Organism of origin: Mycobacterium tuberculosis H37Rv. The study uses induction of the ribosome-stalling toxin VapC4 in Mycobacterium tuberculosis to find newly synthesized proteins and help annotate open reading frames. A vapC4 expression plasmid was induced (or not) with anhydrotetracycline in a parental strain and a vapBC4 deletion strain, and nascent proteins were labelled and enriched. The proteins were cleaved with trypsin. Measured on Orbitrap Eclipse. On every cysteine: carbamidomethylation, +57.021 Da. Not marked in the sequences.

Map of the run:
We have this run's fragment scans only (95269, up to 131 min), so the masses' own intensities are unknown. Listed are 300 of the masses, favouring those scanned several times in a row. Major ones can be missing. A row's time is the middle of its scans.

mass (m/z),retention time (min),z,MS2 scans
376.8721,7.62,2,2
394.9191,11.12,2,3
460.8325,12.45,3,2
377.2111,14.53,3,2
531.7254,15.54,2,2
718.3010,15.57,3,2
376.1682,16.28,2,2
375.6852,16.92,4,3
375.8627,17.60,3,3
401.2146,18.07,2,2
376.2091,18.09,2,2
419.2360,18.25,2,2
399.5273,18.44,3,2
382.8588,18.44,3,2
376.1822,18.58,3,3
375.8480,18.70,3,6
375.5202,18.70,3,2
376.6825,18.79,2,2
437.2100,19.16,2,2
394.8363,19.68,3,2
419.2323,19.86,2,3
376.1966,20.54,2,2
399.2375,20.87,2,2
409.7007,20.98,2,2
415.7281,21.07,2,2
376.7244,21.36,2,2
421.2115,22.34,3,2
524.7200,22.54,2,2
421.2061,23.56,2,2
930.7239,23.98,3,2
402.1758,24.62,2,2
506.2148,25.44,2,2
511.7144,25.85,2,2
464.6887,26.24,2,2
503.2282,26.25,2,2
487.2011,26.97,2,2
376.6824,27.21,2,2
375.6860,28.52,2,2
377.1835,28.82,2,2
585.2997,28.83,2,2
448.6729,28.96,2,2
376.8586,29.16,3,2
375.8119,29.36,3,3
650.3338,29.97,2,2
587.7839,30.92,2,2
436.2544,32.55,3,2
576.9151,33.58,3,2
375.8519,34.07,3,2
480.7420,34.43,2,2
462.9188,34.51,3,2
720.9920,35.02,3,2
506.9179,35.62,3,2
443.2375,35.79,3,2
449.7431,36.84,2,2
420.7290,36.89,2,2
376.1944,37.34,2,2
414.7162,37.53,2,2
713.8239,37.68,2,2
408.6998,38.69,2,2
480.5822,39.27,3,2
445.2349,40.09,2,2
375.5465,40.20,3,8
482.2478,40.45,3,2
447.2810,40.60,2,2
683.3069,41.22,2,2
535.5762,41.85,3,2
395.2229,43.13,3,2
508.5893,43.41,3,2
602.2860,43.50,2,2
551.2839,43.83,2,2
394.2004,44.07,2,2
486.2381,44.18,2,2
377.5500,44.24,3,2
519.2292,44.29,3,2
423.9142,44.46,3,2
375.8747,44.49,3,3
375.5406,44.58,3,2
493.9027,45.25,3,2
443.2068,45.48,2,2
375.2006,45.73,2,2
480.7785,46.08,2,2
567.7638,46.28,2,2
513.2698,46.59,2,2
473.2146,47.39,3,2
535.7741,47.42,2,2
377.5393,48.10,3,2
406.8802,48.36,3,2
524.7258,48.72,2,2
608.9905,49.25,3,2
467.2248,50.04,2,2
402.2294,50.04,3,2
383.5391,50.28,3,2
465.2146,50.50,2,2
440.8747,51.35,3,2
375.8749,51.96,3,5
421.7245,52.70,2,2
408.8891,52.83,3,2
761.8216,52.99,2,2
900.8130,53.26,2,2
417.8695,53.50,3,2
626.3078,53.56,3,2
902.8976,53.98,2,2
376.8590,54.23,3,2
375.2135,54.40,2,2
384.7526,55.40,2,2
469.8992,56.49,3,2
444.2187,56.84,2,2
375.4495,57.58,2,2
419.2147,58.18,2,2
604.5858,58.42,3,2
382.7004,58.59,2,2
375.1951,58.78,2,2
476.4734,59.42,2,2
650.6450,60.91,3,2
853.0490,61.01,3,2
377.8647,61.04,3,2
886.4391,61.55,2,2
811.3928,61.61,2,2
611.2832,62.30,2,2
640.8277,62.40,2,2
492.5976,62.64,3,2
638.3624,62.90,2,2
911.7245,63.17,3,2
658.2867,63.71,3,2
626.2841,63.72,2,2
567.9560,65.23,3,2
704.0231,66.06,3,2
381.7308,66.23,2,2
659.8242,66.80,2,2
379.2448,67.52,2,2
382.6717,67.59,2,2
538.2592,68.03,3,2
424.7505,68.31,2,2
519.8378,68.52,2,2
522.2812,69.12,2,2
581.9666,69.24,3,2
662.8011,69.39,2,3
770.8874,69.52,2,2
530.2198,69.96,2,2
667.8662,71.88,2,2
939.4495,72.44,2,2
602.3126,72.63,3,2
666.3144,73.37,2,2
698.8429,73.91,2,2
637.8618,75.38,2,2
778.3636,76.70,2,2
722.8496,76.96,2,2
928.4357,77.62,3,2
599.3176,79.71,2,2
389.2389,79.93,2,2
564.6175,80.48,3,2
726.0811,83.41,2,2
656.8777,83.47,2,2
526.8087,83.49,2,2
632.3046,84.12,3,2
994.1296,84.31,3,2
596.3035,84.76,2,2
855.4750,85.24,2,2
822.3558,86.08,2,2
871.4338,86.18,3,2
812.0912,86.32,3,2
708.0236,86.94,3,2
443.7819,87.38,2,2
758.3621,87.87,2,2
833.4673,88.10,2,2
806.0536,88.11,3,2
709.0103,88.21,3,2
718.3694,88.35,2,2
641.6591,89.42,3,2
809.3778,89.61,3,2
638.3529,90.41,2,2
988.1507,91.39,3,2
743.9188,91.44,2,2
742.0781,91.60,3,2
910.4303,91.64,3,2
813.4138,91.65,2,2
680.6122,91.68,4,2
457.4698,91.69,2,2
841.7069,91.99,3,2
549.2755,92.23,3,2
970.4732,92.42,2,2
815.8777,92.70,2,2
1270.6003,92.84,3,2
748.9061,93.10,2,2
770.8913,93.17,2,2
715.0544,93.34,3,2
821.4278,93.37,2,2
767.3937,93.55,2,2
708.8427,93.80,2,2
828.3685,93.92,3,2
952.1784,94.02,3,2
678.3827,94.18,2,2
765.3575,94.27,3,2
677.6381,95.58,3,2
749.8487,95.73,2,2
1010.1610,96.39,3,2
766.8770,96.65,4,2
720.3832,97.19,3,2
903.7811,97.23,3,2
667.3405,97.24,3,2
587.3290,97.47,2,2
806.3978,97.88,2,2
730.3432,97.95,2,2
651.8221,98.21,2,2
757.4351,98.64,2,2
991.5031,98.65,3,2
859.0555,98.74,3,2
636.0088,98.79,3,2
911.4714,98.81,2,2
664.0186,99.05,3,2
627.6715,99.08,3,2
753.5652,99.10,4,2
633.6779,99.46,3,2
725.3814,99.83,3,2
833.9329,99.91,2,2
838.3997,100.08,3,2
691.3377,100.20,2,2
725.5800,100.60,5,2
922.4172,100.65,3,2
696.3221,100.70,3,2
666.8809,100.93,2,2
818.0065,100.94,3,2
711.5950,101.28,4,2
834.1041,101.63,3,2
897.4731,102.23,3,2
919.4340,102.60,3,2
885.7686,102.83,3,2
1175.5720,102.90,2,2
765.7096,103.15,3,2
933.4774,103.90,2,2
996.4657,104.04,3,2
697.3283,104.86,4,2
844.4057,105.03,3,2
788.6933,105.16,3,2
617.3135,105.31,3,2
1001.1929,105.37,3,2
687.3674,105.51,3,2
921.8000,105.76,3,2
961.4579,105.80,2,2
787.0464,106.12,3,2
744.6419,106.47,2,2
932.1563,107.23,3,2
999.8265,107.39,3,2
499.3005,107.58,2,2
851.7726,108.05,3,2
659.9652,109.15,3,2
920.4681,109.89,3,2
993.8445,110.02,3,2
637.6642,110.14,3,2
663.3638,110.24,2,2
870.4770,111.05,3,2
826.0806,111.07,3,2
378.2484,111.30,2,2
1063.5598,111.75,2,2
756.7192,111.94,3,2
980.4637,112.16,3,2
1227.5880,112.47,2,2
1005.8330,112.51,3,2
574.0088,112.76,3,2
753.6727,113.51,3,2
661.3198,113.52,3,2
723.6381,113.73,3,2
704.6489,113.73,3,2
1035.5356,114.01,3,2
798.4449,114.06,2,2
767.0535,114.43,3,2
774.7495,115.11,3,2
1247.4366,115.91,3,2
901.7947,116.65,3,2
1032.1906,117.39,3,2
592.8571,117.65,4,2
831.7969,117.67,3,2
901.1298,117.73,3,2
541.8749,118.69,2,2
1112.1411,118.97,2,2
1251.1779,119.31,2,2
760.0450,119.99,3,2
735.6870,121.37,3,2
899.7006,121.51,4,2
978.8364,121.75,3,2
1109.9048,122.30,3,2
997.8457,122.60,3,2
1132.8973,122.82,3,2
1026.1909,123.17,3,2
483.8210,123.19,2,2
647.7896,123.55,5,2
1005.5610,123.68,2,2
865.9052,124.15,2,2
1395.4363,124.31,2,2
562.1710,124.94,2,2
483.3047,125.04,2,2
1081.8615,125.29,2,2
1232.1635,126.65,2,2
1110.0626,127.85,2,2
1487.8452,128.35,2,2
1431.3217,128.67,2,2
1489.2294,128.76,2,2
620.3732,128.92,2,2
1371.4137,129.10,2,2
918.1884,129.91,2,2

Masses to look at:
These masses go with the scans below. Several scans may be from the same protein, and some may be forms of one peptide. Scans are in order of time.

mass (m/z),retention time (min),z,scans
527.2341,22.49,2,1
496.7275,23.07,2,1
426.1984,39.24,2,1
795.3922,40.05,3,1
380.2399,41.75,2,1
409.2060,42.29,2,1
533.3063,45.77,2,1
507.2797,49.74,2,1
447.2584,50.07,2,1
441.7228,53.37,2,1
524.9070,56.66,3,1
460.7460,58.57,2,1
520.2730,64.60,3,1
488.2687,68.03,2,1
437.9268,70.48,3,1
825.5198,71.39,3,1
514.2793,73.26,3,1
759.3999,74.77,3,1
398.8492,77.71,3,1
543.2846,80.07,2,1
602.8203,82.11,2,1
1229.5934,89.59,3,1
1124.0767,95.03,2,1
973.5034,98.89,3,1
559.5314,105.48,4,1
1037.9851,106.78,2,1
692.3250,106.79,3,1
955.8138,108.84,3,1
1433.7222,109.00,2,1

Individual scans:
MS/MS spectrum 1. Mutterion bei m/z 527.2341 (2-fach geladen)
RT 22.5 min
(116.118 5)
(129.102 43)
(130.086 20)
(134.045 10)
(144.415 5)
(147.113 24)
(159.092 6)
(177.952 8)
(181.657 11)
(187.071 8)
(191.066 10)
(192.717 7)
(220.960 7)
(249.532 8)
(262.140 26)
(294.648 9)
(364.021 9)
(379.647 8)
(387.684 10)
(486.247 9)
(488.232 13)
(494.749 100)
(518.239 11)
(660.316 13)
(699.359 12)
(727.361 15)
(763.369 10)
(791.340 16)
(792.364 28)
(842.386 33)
Peptide call: HAGPATAADAGD - good, 90%
From: ESAT-6-like protein EsxQ (esxQ, P9WNJ1)
Assignments: y(1) = 134.045, y(2) = 191.066, b(7)-H2O++ = 294.648, b(9)-H2O++ = 387.684, b(9) = 792.364

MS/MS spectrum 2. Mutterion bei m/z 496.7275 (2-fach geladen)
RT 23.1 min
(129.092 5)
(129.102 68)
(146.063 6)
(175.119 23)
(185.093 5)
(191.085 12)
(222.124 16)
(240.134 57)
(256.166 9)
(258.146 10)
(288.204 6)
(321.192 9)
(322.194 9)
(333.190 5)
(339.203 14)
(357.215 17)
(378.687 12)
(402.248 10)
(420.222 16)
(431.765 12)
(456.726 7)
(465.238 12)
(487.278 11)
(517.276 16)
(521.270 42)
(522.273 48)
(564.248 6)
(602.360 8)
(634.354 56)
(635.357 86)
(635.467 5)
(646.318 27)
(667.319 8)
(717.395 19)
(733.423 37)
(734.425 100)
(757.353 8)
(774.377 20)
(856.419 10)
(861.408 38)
Peptide call: MSQEDQVR - firm, 99%
From: Probable conserved membrane protein (Rv0361, O06311)
Assignments: y(1) = 175.119, a(2) = 191.085, y(6)-H2O++ = 378.687, y(3) = 402.248, y(4) = 517.276, y(5) = 646.318, y(6)-NH3 = 757.353, y(6) = 774.377, y(7) = 861.408

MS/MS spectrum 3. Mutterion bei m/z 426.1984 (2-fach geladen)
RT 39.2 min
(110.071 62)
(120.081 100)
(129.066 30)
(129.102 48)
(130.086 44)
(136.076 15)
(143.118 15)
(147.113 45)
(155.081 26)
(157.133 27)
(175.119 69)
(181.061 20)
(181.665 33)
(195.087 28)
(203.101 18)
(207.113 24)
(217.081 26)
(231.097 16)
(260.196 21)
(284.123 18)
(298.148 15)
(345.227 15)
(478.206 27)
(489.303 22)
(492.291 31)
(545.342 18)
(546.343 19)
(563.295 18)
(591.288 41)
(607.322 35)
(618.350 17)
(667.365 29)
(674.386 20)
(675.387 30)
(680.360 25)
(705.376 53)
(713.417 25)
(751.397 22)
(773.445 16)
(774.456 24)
Peptide call: DEDFVAR - firm, 98%
From: Probable oxidoreductase (Rv3777, P72043)
Assignments: imm F = 120.081, y(1) = 175.119, a(2) = 217.081, y(3) = 345.227, y(4) = 492.291, y(5) = 607.322

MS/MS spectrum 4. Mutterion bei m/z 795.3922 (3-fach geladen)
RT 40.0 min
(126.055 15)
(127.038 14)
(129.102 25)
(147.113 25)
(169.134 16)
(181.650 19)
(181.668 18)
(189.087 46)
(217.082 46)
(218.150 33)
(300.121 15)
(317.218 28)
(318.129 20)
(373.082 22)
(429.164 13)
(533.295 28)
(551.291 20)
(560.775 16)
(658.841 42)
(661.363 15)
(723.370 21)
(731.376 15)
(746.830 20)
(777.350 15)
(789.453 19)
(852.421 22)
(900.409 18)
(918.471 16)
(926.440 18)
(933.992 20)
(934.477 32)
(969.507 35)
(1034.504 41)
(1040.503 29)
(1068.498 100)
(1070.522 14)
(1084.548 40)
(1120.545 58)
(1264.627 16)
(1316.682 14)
Peptide call: SETEAPREPAPVSDEKQTDVAK - firm, 99%
From: Aldehyde dehydrogenase (Rv0147, P96824)
Assignments: y(1)-H2O = 129.102, y(1) = 147.113, a(2) = 189.087, b(2) = 217.082, y(2) = 218.150, b(3)-H2O = 300.121, y(3) = 317.218, b(3) = 318.129, b(4)-H2O = 429.164, y(5) = 533.295, internal-PREPA = 551.291, y(10)++ = 560.775, y(12)++ = 658.841, y(6) = 661.363, y(20)+++ = 723.370, y(7) = 789.453, b(8) = 900.409, b(17)++ = 926.440, y(17)++ = 933.992, y(18)++ = 969.507, a(10) = 1040.503, b(10) = 1068.498, y(20)++ = 1084.548, y(10) = 1120.545, b(12) = 1264.627, y(12) = 1316.682

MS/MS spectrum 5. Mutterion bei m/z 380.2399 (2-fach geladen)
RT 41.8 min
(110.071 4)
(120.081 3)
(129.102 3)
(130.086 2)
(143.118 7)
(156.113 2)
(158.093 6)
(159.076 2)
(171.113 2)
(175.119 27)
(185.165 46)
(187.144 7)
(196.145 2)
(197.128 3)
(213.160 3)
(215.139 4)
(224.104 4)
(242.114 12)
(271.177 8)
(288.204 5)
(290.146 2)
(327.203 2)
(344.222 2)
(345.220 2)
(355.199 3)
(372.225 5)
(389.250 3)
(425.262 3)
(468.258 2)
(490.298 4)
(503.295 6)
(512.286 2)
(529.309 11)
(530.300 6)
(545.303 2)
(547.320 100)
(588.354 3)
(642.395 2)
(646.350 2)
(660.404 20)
Peptide call: VIGTTLR - firm, 99%
From: Probable oxidoreductase (Rv3777, P72043)
Assignments: internal-IG-CO = 143.118, y(1)-NH3 = 158.093, internal-GT = 159.076, internal-IG = 171.113, y(1) = 175.119, a(2) = 185.165, internal-TL-CO = 187.144, internal-TL-H2O = 197.128, b(2) = 213.160, internal-TL = 215.139, y(2)-NH3 = 271.177, y(2) = 288.204, y(3)-NH3 = 372.225, y(3) = 389.250, y(4) = 490.298, y(5)-H2O = 529.309, y(5) = 547.320, y(6)-H2O = 642.395, y(6) = 660.404

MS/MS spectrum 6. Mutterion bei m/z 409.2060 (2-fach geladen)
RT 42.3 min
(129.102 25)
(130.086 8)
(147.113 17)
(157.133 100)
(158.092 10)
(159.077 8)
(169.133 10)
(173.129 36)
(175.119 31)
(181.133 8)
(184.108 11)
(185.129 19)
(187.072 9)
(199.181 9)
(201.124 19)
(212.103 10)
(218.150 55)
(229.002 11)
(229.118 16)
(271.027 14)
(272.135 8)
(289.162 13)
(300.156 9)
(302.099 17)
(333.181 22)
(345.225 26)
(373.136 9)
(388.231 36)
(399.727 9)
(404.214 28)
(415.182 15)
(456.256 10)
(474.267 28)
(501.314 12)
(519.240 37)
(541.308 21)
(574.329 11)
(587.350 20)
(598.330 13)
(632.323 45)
Peptide call: not identified

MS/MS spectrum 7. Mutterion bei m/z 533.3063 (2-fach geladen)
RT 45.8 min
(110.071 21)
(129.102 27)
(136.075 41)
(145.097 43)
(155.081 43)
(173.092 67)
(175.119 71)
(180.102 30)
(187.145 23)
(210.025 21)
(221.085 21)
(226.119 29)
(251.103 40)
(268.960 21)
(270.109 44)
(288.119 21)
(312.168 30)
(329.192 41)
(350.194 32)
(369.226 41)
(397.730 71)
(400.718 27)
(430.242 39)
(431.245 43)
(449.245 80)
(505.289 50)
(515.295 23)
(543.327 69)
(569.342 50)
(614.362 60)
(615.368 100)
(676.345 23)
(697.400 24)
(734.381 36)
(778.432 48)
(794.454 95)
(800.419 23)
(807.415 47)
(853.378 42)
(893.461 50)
Peptide call: TAVPQSIPPR - firm, 99%
From: Probable conserved membrane protein (Rv0361, O06311)
Assignments: a(2) = 145.097, b(2)-H2O = 155.081, b(2) = 173.092, y(1) = 175.119, y(3) = 369.226, y(7)++ = 397.730, y(5) = 569.342, b(7) = 697.400, b(8) = 794.454
Looks chimeric with: ATDYALTPGR (2+, m/z 532.77): b(3) = 288.119, y(3) = 329.192, y(4) = 430.242, y(5) = 543.327, y(6) = 614.362

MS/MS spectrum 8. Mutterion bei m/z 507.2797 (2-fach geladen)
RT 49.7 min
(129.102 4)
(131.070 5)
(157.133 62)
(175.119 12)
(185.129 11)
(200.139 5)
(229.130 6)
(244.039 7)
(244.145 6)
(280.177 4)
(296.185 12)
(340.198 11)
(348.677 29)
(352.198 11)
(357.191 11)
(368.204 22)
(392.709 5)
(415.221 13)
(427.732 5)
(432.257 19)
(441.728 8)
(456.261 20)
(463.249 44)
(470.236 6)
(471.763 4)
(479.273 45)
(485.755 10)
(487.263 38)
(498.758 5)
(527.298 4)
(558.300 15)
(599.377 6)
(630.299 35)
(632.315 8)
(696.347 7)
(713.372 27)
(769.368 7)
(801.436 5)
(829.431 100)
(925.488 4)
Peptide call: none found

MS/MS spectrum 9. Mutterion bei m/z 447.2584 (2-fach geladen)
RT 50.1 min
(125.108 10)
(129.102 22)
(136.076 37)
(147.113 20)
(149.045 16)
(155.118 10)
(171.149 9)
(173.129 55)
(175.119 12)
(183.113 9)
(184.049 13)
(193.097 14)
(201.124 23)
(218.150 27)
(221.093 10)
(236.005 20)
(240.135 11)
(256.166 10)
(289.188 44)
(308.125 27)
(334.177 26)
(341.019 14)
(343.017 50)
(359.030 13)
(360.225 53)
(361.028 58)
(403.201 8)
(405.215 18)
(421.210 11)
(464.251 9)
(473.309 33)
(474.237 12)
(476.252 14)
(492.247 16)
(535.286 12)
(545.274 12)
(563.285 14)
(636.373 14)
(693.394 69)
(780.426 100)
Peptide call: LSGYLAAAK - firm, 99%
From: Aldehyde dehydrogenase (Rv0147, P96824)
Assignments: y(1)-H2O = 129.102, imm Y = 136.076, y(1) = 147.113, a(2) = 173.129, b(2)-H2O = 183.113, internal-GY-CO = 193.097, b(2) = 201.124, y(2) = 218.150, internal-GY = 221.093, b(3)-H2O = 240.135, internal-LAA = 256.166, y(3) = 289.188, internal-SGY = 308.125, internal-GYL = 334.177, y(4) = 360.225, b(4)-H2O = 403.201, internal-GYLA = 405.215, b(4) = 421.210, y(5) = 473.309, y(6) = 636.373, y(7) = 693.394, y(8) = 780.426

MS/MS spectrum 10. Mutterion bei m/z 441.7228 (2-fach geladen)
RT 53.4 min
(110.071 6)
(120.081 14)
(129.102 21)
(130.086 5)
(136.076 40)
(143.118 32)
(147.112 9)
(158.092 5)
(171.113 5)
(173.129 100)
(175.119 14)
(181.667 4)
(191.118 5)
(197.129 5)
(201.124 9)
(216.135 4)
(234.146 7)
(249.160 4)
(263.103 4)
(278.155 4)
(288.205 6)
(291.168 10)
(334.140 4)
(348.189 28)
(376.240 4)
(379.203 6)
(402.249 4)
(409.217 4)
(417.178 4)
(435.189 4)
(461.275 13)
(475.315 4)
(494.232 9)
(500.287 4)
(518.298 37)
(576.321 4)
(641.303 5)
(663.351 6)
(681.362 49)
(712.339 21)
Peptide call: AVAFDTMK - firm, 99%
From: Metal-dependent hydrolase (Rv2777c, O33319)
Assignments: imm F = 120.081, y(1)-H2O = 129.102, y(1)-NH3 = 130.086, a(2) = 143.118, y(1) = 147.112, b(2) = 171.113, y(2) = 278.155, internal-AFD = 334.140, y(3) = 379.203, internal-AFDT = 435.189, y(4) = 494.232, y(5) = 641.303, y(6) = 712.339
Looks chimeric with: SLYGLGGSK (2+, m/z 441.24): b(2) = 201.124, y(2) = 234.146, y(3) = 291.168, y(4) = 348.189, y(5) = 461.275, y(6) = 518.298, y(7) = 681.362

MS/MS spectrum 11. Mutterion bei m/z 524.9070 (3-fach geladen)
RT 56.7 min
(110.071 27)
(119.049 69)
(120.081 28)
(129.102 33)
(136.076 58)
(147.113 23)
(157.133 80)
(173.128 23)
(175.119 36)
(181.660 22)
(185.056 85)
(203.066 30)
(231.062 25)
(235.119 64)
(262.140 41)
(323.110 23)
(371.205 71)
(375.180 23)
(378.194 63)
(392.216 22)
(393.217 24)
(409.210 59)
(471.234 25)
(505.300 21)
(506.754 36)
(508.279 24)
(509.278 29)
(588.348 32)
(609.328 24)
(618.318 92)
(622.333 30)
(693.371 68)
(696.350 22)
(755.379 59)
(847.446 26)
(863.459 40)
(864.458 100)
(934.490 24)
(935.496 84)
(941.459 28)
Peptide call: DGSDSVAWHGDTIGR - good, 90%
From: Fe2OG dioxygenase domain-containing protein (Rv1000c, L7N6A4)
Assignments: imm H = 110.071, y(1) = 175.119, y(7)++ = 378.194, y(8)++ = 471.234, y(9)++ = 506.754, y(6) = 618.318, y(7) = 755.379, y(8) = 941.459

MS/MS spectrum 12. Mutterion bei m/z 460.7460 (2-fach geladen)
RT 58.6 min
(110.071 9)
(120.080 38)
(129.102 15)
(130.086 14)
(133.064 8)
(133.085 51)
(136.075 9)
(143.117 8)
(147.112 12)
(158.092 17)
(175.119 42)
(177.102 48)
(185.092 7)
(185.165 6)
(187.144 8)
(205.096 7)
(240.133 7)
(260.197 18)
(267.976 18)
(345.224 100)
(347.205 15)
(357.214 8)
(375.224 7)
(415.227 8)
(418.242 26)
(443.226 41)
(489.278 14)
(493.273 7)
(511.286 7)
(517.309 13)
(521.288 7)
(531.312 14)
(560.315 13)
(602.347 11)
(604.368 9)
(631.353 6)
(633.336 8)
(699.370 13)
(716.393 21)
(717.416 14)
Peptide call: GFNAGVDIK - firm, 99%
From: (7aS)-7a-methyl-1,5-dioxo-2,3,5,6,7,7a-hexahydro-1H-indene-carboxyl-CoA hydrolase (echA20, I6Y3U6)
Assignments: imm F = 120.080, y(1)-H2O = 129.102, y(1)-NH3 = 130.086, y(1) = 147.112, a(2) = 177.102, b(2) = 205.096, y(2) = 260.197, y(3)-H2O = 357.214, y(3) = 375.224, y(5) = 531.312, y(6) = 602.347, y(7)-NH3 = 699.370, y(7) = 716.393
Looks chimeric with: APAATVPAAAAAAATR (3+, m/z 460.92): y(1) = 175.119, b(3) = 240.133, y(3) = 347.205, y(4) = 418.242, y(5) = 489.278, b(6) = 511.286, y(6) = 560.315, y(7) = 631.353

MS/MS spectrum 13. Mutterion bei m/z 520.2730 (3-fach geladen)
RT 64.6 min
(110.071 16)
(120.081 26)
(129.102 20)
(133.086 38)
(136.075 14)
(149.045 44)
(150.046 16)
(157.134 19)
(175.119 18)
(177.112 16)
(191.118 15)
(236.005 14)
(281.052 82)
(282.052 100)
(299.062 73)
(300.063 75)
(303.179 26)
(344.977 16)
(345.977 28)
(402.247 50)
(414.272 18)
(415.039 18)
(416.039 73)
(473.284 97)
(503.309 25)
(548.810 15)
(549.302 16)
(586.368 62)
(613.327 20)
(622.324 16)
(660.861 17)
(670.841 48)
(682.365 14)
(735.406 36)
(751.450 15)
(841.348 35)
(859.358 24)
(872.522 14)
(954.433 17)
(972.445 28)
Peptide call: no peptide assigned
Part of the spectrum fits: YHEQEATIIAVAGR (3+, m/z 519.94): y(1) = 175.119, y(3) = 303.179, y(4) = 402.247, y(5) = 473.284, y(6) = 586.368, b(7) = 859.358, b(8) = 972.445

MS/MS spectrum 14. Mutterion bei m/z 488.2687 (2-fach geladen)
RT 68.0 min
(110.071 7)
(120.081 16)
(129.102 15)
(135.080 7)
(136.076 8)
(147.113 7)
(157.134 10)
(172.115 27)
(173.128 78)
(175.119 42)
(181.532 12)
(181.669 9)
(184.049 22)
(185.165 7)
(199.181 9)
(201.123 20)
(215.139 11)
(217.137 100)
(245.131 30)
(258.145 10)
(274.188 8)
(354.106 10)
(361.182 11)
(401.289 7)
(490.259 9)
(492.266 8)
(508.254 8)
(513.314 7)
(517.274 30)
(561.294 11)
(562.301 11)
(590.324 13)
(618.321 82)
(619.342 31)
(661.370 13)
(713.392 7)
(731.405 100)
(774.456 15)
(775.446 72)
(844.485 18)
Peptide call: MIITGLGDR - firm, 99%
From: Conserved protein (Rv0293c, O53697)
Assignments: y(1) = 175.119, internal-IT = 215.139, a(2) = 217.137, b(2) = 245.131, y(5) = 517.274, y(6) = 618.321, y(7)-H2O = 713.392, y(7) = 731.405, y(8) = 844.485

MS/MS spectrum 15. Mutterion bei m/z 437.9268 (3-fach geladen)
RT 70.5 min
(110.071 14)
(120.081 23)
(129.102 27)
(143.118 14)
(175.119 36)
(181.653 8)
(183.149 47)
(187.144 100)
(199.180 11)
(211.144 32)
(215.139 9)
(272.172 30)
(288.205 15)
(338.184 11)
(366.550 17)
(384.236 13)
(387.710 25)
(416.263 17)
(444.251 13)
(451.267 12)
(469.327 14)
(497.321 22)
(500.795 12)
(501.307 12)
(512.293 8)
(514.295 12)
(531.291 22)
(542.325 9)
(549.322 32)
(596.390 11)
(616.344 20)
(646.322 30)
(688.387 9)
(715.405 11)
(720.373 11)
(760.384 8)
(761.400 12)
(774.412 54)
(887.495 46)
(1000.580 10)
Peptide call: TLPLIKDDQLR - firm, 99%
From: Metal-dependent hydrolase (Rv2777c, O33319)
Assignments: y(1) = 175.119, internal-LP-CO = 183.149, a(2) = 187.144, internal-LP = 211.144, b(2) = 215.139, y(2) = 288.205, y(9)+++ = 366.550, y(6)++ = 387.710, y(3) = 416.263, y(7)++ = 444.251, y(8)++ = 500.795, y(4) = 531.291, y(9)++ = 549.322, y(5) = 646.322, y(6) = 774.412, y(7) = 887.495, y(8) = 1000.580

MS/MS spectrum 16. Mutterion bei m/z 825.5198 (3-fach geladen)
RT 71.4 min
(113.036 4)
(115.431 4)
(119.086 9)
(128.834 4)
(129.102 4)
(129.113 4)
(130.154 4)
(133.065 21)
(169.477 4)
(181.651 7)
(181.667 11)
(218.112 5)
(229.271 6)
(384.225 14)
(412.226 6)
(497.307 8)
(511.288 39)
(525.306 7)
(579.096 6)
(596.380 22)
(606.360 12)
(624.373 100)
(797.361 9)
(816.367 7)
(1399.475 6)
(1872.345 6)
Peptide call: unassigned

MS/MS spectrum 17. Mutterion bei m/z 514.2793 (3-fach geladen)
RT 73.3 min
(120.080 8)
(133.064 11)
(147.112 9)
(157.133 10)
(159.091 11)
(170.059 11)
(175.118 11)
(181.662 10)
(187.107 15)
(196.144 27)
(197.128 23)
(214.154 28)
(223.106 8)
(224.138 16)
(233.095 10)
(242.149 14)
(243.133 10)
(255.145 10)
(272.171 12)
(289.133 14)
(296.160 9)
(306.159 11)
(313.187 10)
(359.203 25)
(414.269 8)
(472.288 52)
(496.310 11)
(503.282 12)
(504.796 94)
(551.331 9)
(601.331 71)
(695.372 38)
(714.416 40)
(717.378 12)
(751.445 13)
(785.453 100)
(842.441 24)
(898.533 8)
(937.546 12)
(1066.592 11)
Peptide call: SPVIVAADADVDVAAK - good, 85% / something else - speculative, 15%
From: Aldehyde dehydrogenase (Rv0147, P96824)
Assignments: y(1) = 147.112, b(5) = 496.310, y(5) = 503.282, y(7) = 717.378
Looks chimeric with: QLALELSPR (2+, m/z 513.80): y(1) = 175.118, b(2) = 242.149, y(2) = 272.171, b(3) = 313.187, y(3) = 359.203, y(4) = 472.288, y(5) = 601.331, y(6) = 714.416, y(7) = 785.453, y(8) = 898.533

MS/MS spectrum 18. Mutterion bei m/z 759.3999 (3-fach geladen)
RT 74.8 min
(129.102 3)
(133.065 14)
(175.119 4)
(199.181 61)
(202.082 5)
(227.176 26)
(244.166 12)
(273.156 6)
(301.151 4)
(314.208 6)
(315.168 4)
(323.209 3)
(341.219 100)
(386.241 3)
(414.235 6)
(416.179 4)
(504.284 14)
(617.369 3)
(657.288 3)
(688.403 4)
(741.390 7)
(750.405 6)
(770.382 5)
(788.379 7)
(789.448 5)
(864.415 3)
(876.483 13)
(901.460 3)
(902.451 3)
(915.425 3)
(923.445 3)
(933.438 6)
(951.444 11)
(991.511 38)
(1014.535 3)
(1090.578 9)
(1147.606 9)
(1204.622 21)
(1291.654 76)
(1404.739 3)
Peptide call: no reliable match
Part of the spectrum fits: ILSGGVDSTALYPPK (2+, m/z 759.41): b(2) = 227.176, y(2) = 244.166, b(3) = 314.208, y(3) = 341.219, y(4) = 504.284, y(5) = 617.369, y(6) = 688.403, y(7) = 789.448, y(8) = 876.483, b(10) = 901.460, y(9) = 991.511, y(10) = 1090.578, y(11) = 1147.606, y(12) = 1204.622, y(13) = 1291.654, y(14) = 1404.739

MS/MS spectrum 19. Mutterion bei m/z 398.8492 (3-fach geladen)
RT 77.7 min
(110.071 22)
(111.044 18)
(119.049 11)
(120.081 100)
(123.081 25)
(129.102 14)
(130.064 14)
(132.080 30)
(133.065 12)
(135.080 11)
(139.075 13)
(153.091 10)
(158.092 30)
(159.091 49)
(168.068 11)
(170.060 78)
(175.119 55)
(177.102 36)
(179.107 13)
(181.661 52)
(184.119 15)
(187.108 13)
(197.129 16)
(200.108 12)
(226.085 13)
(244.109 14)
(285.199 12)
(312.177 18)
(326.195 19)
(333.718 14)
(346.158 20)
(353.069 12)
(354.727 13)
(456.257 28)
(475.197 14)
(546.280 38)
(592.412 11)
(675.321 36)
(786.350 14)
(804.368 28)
Peptide call: WGFEEFSHR - firm, 99%
From: Aldehyde dehydrogenase (Rv0147, P96824)
Assignments: imm H = 110.071, imm F = 120.081, y(1)-NH3 = 158.092, imm W = 159.091, y(1) = 175.119, y(3)++ = 200.108, b(2) = 244.109, y(2) = 312.177, y(4) = 546.280, y(5) = 675.321, y(6)-H2O = 786.350, y(6) = 804.368

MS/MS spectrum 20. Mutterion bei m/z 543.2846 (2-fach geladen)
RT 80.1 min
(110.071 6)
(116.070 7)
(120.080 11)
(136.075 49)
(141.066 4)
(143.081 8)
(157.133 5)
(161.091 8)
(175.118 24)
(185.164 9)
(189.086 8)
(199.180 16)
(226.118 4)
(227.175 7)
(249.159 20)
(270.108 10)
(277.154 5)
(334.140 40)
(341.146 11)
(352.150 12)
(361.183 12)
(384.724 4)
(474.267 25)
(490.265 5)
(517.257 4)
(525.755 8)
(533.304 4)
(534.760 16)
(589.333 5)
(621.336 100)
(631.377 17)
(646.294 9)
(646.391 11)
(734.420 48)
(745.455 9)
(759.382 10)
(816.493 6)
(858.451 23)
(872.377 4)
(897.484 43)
Peptide call: STYIFLADR - firm, 99%
From: N-acetylglucosaminyl-diphospho-decaprenol L-rhamnosyltransferase (wbbL, P9WMY3)
Assignments: imm F = 120.080, imm Y = 136.075, a(2) = 161.091, y(1) = 175.118, b(2) = 189.086, internal-YI-CO = 249.159, internal-YI = 277.154, b(3)-H2O = 334.140, b(3) = 352.150, y(3) = 361.183, y(4) = 474.267, y(5) = 621.336, y(6) = 734.420, y(7) = 897.484
Looks chimeric with: LIVIEMNPR (2+, m/z 542.81): b(2) = 227.175, y(4) = 517.257, y(5) = 646.294, y(6) = 759.382, y(7) = 858.451

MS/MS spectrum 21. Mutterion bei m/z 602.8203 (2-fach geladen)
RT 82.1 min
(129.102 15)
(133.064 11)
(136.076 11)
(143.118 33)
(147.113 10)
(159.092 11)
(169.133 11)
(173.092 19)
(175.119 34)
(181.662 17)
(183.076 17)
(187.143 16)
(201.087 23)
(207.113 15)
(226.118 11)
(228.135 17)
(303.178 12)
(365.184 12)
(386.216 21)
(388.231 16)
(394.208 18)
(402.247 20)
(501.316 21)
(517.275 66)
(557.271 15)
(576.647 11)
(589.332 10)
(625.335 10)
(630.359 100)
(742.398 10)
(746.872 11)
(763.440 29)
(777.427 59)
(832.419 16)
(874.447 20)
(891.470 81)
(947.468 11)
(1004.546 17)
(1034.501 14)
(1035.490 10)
Peptide call: EALNFIDVQR - firm, 99%
From: (7aS)-7a-methyl-1,5-dioxo-2,3,5,6,7,7a-hexahydro-1H-indene-carboxyl-CoA hydrolase (echA20, I6Y3U6)
Assignments: a(2) = 173.092, y(1) = 175.119, b(2)-H2O = 183.076, b(2) = 201.087, internal-LN = 228.135, y(2) = 303.178, y(3) = 402.247, y(4) = 517.275, b(5)-H2O = 557.271, y(5) = 630.359, y(6) = 777.427, y(7)-NH3 = 874.447, y(7) = 891.470, y(8) = 1004.546

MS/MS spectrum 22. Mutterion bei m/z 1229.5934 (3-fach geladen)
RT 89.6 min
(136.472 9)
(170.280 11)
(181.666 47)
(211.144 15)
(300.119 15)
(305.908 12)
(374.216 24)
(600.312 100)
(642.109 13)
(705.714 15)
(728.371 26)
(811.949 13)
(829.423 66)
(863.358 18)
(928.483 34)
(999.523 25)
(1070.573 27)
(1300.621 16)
Peptide call: TESYPLVPHDAETETVVITTSDNDAAVTQPEAQR as its M+2 isotope - tentative, 55% / something else - tentative, 45%
From: Probable conserved membrane protein (Rv0361, O06311), if the peptide is right
Assignments: internal-PL = 211.144, b(3)-H2O = 300.119, y(3) = 374.216, y(5) = 600.312, y(6) = 728.371, y(7) = 829.423, y(8) = 928.483, y(9) = 999.523, y(10) = 1070.573

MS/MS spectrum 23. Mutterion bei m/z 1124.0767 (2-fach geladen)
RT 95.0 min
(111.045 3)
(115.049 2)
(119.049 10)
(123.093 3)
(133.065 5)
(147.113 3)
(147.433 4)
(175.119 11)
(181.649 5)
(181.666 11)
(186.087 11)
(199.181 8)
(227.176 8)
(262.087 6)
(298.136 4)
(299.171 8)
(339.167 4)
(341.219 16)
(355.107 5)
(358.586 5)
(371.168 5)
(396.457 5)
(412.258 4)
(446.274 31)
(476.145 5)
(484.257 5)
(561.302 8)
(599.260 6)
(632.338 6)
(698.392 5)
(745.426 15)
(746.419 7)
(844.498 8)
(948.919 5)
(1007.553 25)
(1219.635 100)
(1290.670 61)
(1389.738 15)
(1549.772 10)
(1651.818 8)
Peptide call: LLNAGQTCVAPDYVLADATVR - firm, 99%
From: Aldehyde dehydrogenase (Rv0147, P96824)
Assignments: y(1) = 175.119, internal-NA = 186.087, a(2) = 199.181, b(2) = 227.176, internal-TC = 262.087, internal-LNA = 299.171, b(3) = 341.219, internal-NAGQ = 371.168, b(4) = 412.258, y(4) = 446.274, y(5) = 561.302, y(6) = 632.338, b(7) = 698.392, y(7) = 745.426, y(8) = 844.498, y(9) = 1007.553, y(11) = 1219.635, y(12) = 1290.670, y(13) = 1389.738, y(14) = 1549.772

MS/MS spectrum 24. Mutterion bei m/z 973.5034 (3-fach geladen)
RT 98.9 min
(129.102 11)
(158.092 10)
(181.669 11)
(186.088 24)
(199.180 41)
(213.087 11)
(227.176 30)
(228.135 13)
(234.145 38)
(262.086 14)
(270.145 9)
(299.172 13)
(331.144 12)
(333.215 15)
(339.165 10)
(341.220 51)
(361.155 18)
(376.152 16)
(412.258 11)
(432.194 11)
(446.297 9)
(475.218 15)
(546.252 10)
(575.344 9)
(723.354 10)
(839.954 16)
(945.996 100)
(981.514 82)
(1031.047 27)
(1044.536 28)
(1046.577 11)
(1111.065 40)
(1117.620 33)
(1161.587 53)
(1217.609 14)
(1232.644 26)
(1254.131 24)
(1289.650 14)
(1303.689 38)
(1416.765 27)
Against scan 23, this peptide measures about 671.35 Da heavier. Recurring here: that scan's b(2), b(3) and b(4). Shifted by that mass: that scan's y(4) to 1117.620 (y(10) here), y(5) to 1232.644 (y(11) here), y(6) to 1303.689 (y(12) here), y(7) to 1416.765 (y(13) here).
Peptide call: LLNAGQTCVAPDYVLADATVRDELVSK - firm, 99%
From: Aldehyde dehydrogenase (Rv0147, P96824)
Assignments: y(1)-H2O = 129.102, internal-NA-CO = 158.092, internal-NA = 186.088, a(2) = 199.180, internal-PD = 213.087, b(2) = 227.176, internal-LN = 228.135, y(2) = 234.145, internal-TC = 262.086, internal-LNA = 299.172, internal-CVA = 331.144, y(3) = 333.215, b(3) = 341.220, internal-TCV = 361.155, internal-PDY = 376.152, b(4) = 412.258, internal-TCVA = 432.194, y(4) = 446.297, internal-PDYV = 475.218, y(5) = 575.344, y(15)++ = 839.954, y(17)++ = 945.996, y(18)++ = 981.514, y(19)++ = 1031.047, y(9) = 1046.577, y(20)++ = 1111.065, y(10) = 1117.620, y(21)++ = 1161.587, y(11) = 1232.644, y(23)++ = 1254.131, y(24)++ = 1289.650, y(12) = 1303.689, y(13) = 1416.765

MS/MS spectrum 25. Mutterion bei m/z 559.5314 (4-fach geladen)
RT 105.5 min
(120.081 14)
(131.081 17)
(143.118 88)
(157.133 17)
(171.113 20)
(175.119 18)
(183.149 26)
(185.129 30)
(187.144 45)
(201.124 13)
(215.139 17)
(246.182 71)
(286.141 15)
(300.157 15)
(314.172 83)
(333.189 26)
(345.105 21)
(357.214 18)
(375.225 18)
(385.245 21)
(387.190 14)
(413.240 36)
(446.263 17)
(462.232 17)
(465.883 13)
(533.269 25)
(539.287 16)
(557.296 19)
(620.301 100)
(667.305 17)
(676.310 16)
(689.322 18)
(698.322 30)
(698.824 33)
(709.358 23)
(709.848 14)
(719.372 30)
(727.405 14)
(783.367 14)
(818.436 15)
Peptide call: none found

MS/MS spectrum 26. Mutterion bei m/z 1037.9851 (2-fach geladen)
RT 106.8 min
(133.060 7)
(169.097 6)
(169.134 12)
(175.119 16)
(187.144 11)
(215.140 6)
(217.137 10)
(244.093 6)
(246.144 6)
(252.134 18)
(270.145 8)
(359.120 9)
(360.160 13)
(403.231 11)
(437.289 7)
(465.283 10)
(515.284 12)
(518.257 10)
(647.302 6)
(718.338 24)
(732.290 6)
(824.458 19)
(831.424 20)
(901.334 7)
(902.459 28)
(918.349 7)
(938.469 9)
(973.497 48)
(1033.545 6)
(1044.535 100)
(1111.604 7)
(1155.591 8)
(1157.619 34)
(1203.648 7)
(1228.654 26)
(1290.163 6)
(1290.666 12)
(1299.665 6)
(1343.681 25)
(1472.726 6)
Peptide call: LMDENEDAIAAALAEDLDR - firm, 99%
From: Aldehyde dehydrogenase (Rv0147, P96824)
Assignments: y(1) = 175.119, a(2) = 217.137, internal-EN = 244.093, internal-DEN = 359.120, b(3) = 360.160, y(3) = 403.231, y(4) = 518.257, y(5) = 647.302, y(6) = 718.338, b(6) = 732.290, y(7) = 831.424, b(8)-NH3 = 901.334, y(8) = 902.459, b(8) = 918.349, y(9) = 973.497, y(10) = 1044.535, y(11) = 1157.619, y(12) = 1228.654, y(13) = 1343.681, y(14) = 1472.726

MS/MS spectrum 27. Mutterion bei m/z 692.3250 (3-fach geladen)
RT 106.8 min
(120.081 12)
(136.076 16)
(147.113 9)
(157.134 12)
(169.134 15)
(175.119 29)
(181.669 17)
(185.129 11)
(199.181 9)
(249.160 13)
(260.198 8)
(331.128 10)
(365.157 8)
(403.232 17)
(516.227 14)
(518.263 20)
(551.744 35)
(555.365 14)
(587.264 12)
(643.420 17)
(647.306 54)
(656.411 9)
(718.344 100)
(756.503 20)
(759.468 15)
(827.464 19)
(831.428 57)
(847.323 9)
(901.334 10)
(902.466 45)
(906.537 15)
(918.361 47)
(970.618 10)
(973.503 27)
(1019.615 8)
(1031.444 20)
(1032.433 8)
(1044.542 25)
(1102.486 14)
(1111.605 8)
The same neutral mass as scan 26, at another charge and at about the same time. The peaks in common include scan 26's y(3), y(4), y(5), y(6), y(7), y(8), y(9) and y(10).
Peptide call: LMDENEDAIAAALAEDLDR - firm, 99%
From: Aldehyde dehydrogenase (Rv0147, P96824)
Assignments: internal-AI-CO = 157.134, y(1) = 175.119, internal-AI = 185.129, y(3) = 403.232, y(4) = 518.263, y(5) = 647.306, y(6) = 718.344, y(7) = 831.428, b(7) = 847.323, b(8)-NH3 = 901.334, y(8) = 902.466, b(8) = 918.361, y(9) = 973.503, b(9) = 1031.444, y(10) = 1044.542, b(10) = 1102.486

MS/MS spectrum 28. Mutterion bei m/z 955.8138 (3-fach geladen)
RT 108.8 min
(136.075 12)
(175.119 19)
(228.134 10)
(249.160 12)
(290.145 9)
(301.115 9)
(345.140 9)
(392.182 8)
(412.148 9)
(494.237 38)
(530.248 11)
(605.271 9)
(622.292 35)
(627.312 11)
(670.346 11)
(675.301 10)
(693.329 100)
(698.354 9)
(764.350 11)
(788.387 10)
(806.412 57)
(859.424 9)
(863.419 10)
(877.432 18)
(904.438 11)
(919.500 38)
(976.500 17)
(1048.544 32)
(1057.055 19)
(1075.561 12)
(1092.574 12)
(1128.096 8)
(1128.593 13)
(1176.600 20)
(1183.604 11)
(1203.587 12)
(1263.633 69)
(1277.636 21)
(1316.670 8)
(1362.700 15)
Peptide call: YLDTEAIAVVQGDGAVSQELIAQGFDR - firm, 99%
From: Aldehyde dehydrogenase (Rv0147, P96824)
Assignments: imm Y = 136.075, y(1) = 175.119, internal-VQ = 228.134, a(2) = 249.160, y(2) = 290.145, internal-QGD = 301.115, internal-SQE = 345.140, b(3) = 392.182, y(4) = 494.237, y(5)-NH3 = 605.271, y(5) = 622.292, b(6)-H2O = 675.301, y(6) = 693.329, b(7)-H2O = 788.387, y(7) = 806.412, b(8)-H2O = 859.424, b(8) = 877.432, y(8) = 919.500, b(9) = 976.500, y(9) = 1048.544, b(10) = 1075.561, y(10) = 1176.600, y(11) = 1263.633, y(12) = 1362.700

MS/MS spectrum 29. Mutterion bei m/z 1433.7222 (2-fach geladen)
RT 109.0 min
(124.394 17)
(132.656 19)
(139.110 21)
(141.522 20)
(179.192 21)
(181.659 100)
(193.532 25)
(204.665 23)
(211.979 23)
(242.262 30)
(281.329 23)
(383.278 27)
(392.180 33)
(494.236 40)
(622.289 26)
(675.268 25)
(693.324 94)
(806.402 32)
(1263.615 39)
Peptide call: YLDTEAIAVVQGDGAVSQELIAQGFDR as its M+1 isotope - tentative, 60% / something else - tentative, 40%
From: Aldehyde dehydrogenase (Rv0147, P96824), if the peptide is right
Assignments: b(3) = 392.180, y(4) = 494.236, y(5) = 622.289, y(6) = 693.324, b(7) = 806.402, y(11) = 1263.615

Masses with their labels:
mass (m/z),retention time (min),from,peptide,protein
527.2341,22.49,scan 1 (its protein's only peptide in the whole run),HAGPATAADAGD,esxQ (rests on one peptide)
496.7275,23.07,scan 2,MSQEDQVR,Probable conserved membrane protein (O06311)
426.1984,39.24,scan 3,DEDFVAR,Probable oxidoreductase (P72043)
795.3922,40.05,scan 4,SETEAPREPAPVSDEKQTDVAK,Aldehyde dehydrogenase (P96824)
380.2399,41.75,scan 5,VIGTTLR,Probable oxidoreductase (P72043)
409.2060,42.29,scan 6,unassigned,-
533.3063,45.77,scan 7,TAVPQSIPPR,Probable conserved membrane protein (O06311)
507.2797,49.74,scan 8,unassigned,-
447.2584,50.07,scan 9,LSGYLAAAK,Aldehyde dehydrogenase (P96824)
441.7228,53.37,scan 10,AVAFDTMK,Metal-dependent hydrolase (O33319)
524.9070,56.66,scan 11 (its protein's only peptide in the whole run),DGSDSVAWHGDTIGR,Fe2OG dioxygenase domain-containing protein (L7N6A4) (rests on one peptide)
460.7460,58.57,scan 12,GFNAGVDIK,echA20
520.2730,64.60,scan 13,unassigned,-
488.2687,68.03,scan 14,MIITGLGDR,Conserved protein (O53697)
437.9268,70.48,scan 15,TLPLIKDDQLR,Metal-dependent hydrolase (O33319)
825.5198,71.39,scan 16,unassigned,-
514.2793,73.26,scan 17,SPVIVAADADVDVAAK,Aldehyde dehydrogenase (P96824)
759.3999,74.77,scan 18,unassigned,-
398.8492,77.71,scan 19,WGFEEFSHR,Aldehyde dehydrogenase (P96824)
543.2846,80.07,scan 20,STYIFLADR,wbbL
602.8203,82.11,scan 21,EALNFIDVQR,echA20
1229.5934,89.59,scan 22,TESYPLVPHDAETETVVITTSDNDAAVTQPEAQR as its M+2 isotope (uncertain),"Probable conserved membrane protein (O06311), if the peptide is right"
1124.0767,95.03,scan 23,LLNAGQTCVAPDYVLADATVR,Aldehyde dehydrogenase (P96824)
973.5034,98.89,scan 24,LLNAGQTCVAPDYVLADATVRDELVSK,Aldehyde dehydrogenase (P96824)
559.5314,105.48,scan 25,unassigned,-
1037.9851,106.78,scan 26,LMDENEDAIAAALAEDLDR,Aldehyde dehydrogenase (P96824)
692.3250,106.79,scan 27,LMDENEDAIAAALAEDLDR,Aldehyde dehydrogenase (P96824)
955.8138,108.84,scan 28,YLDTEAIAVVQGDGAVSQELIAQGFDR,Aldehyde dehydrogenase (P96824)
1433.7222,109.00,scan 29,YLDTEAIAVVQGDGAVSQELIAQGFDR as its M+1 isotope (uncertain),"Aldehyde dehydrogenase (P96824), if the peptide is right"

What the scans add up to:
- Scans 2 and 7: 2 peptides of Probable conserved membrane protein (Rv0361, O06311). These scans cover residues 112-121 and 164-171 of its 275 residues. Scan 22 may belong here too.
- Scans 3 and 5: 2 peptides of Probable oxidoreductase (Rv3777, P72043). These scans cover residues 193-199 and 259-265 of its 328 residues.
- Scans 4, 9, 17, 19, 23, 24, 26, 27 and 28: 8 peptides of Aldehyde dehydrogenase (Rv0147, P96824). These scans cover residues 29-50, 80-98, 201-227, 259-274, 281-307, 334-342 and 466-474 of its 506 residues. Scan 29 may belong here too.
- Scans 10 and 15: 2 peptides of Metal-dependent hydrolase (Rv2777c, O33319). These scans cover residues 125-135 and 248-255 of its 356 residues.
- Scans 12 and 21: 2 peptides of (7aS)-7a-methyl-1,5-dioxo-2,3,5,6,7,7a-hexahydro-1H-indene-carboxyl-CoA hydrolase (echA20, I6Y3U6). These scans cover residues 57-65 and 206-215 of its 247 residues.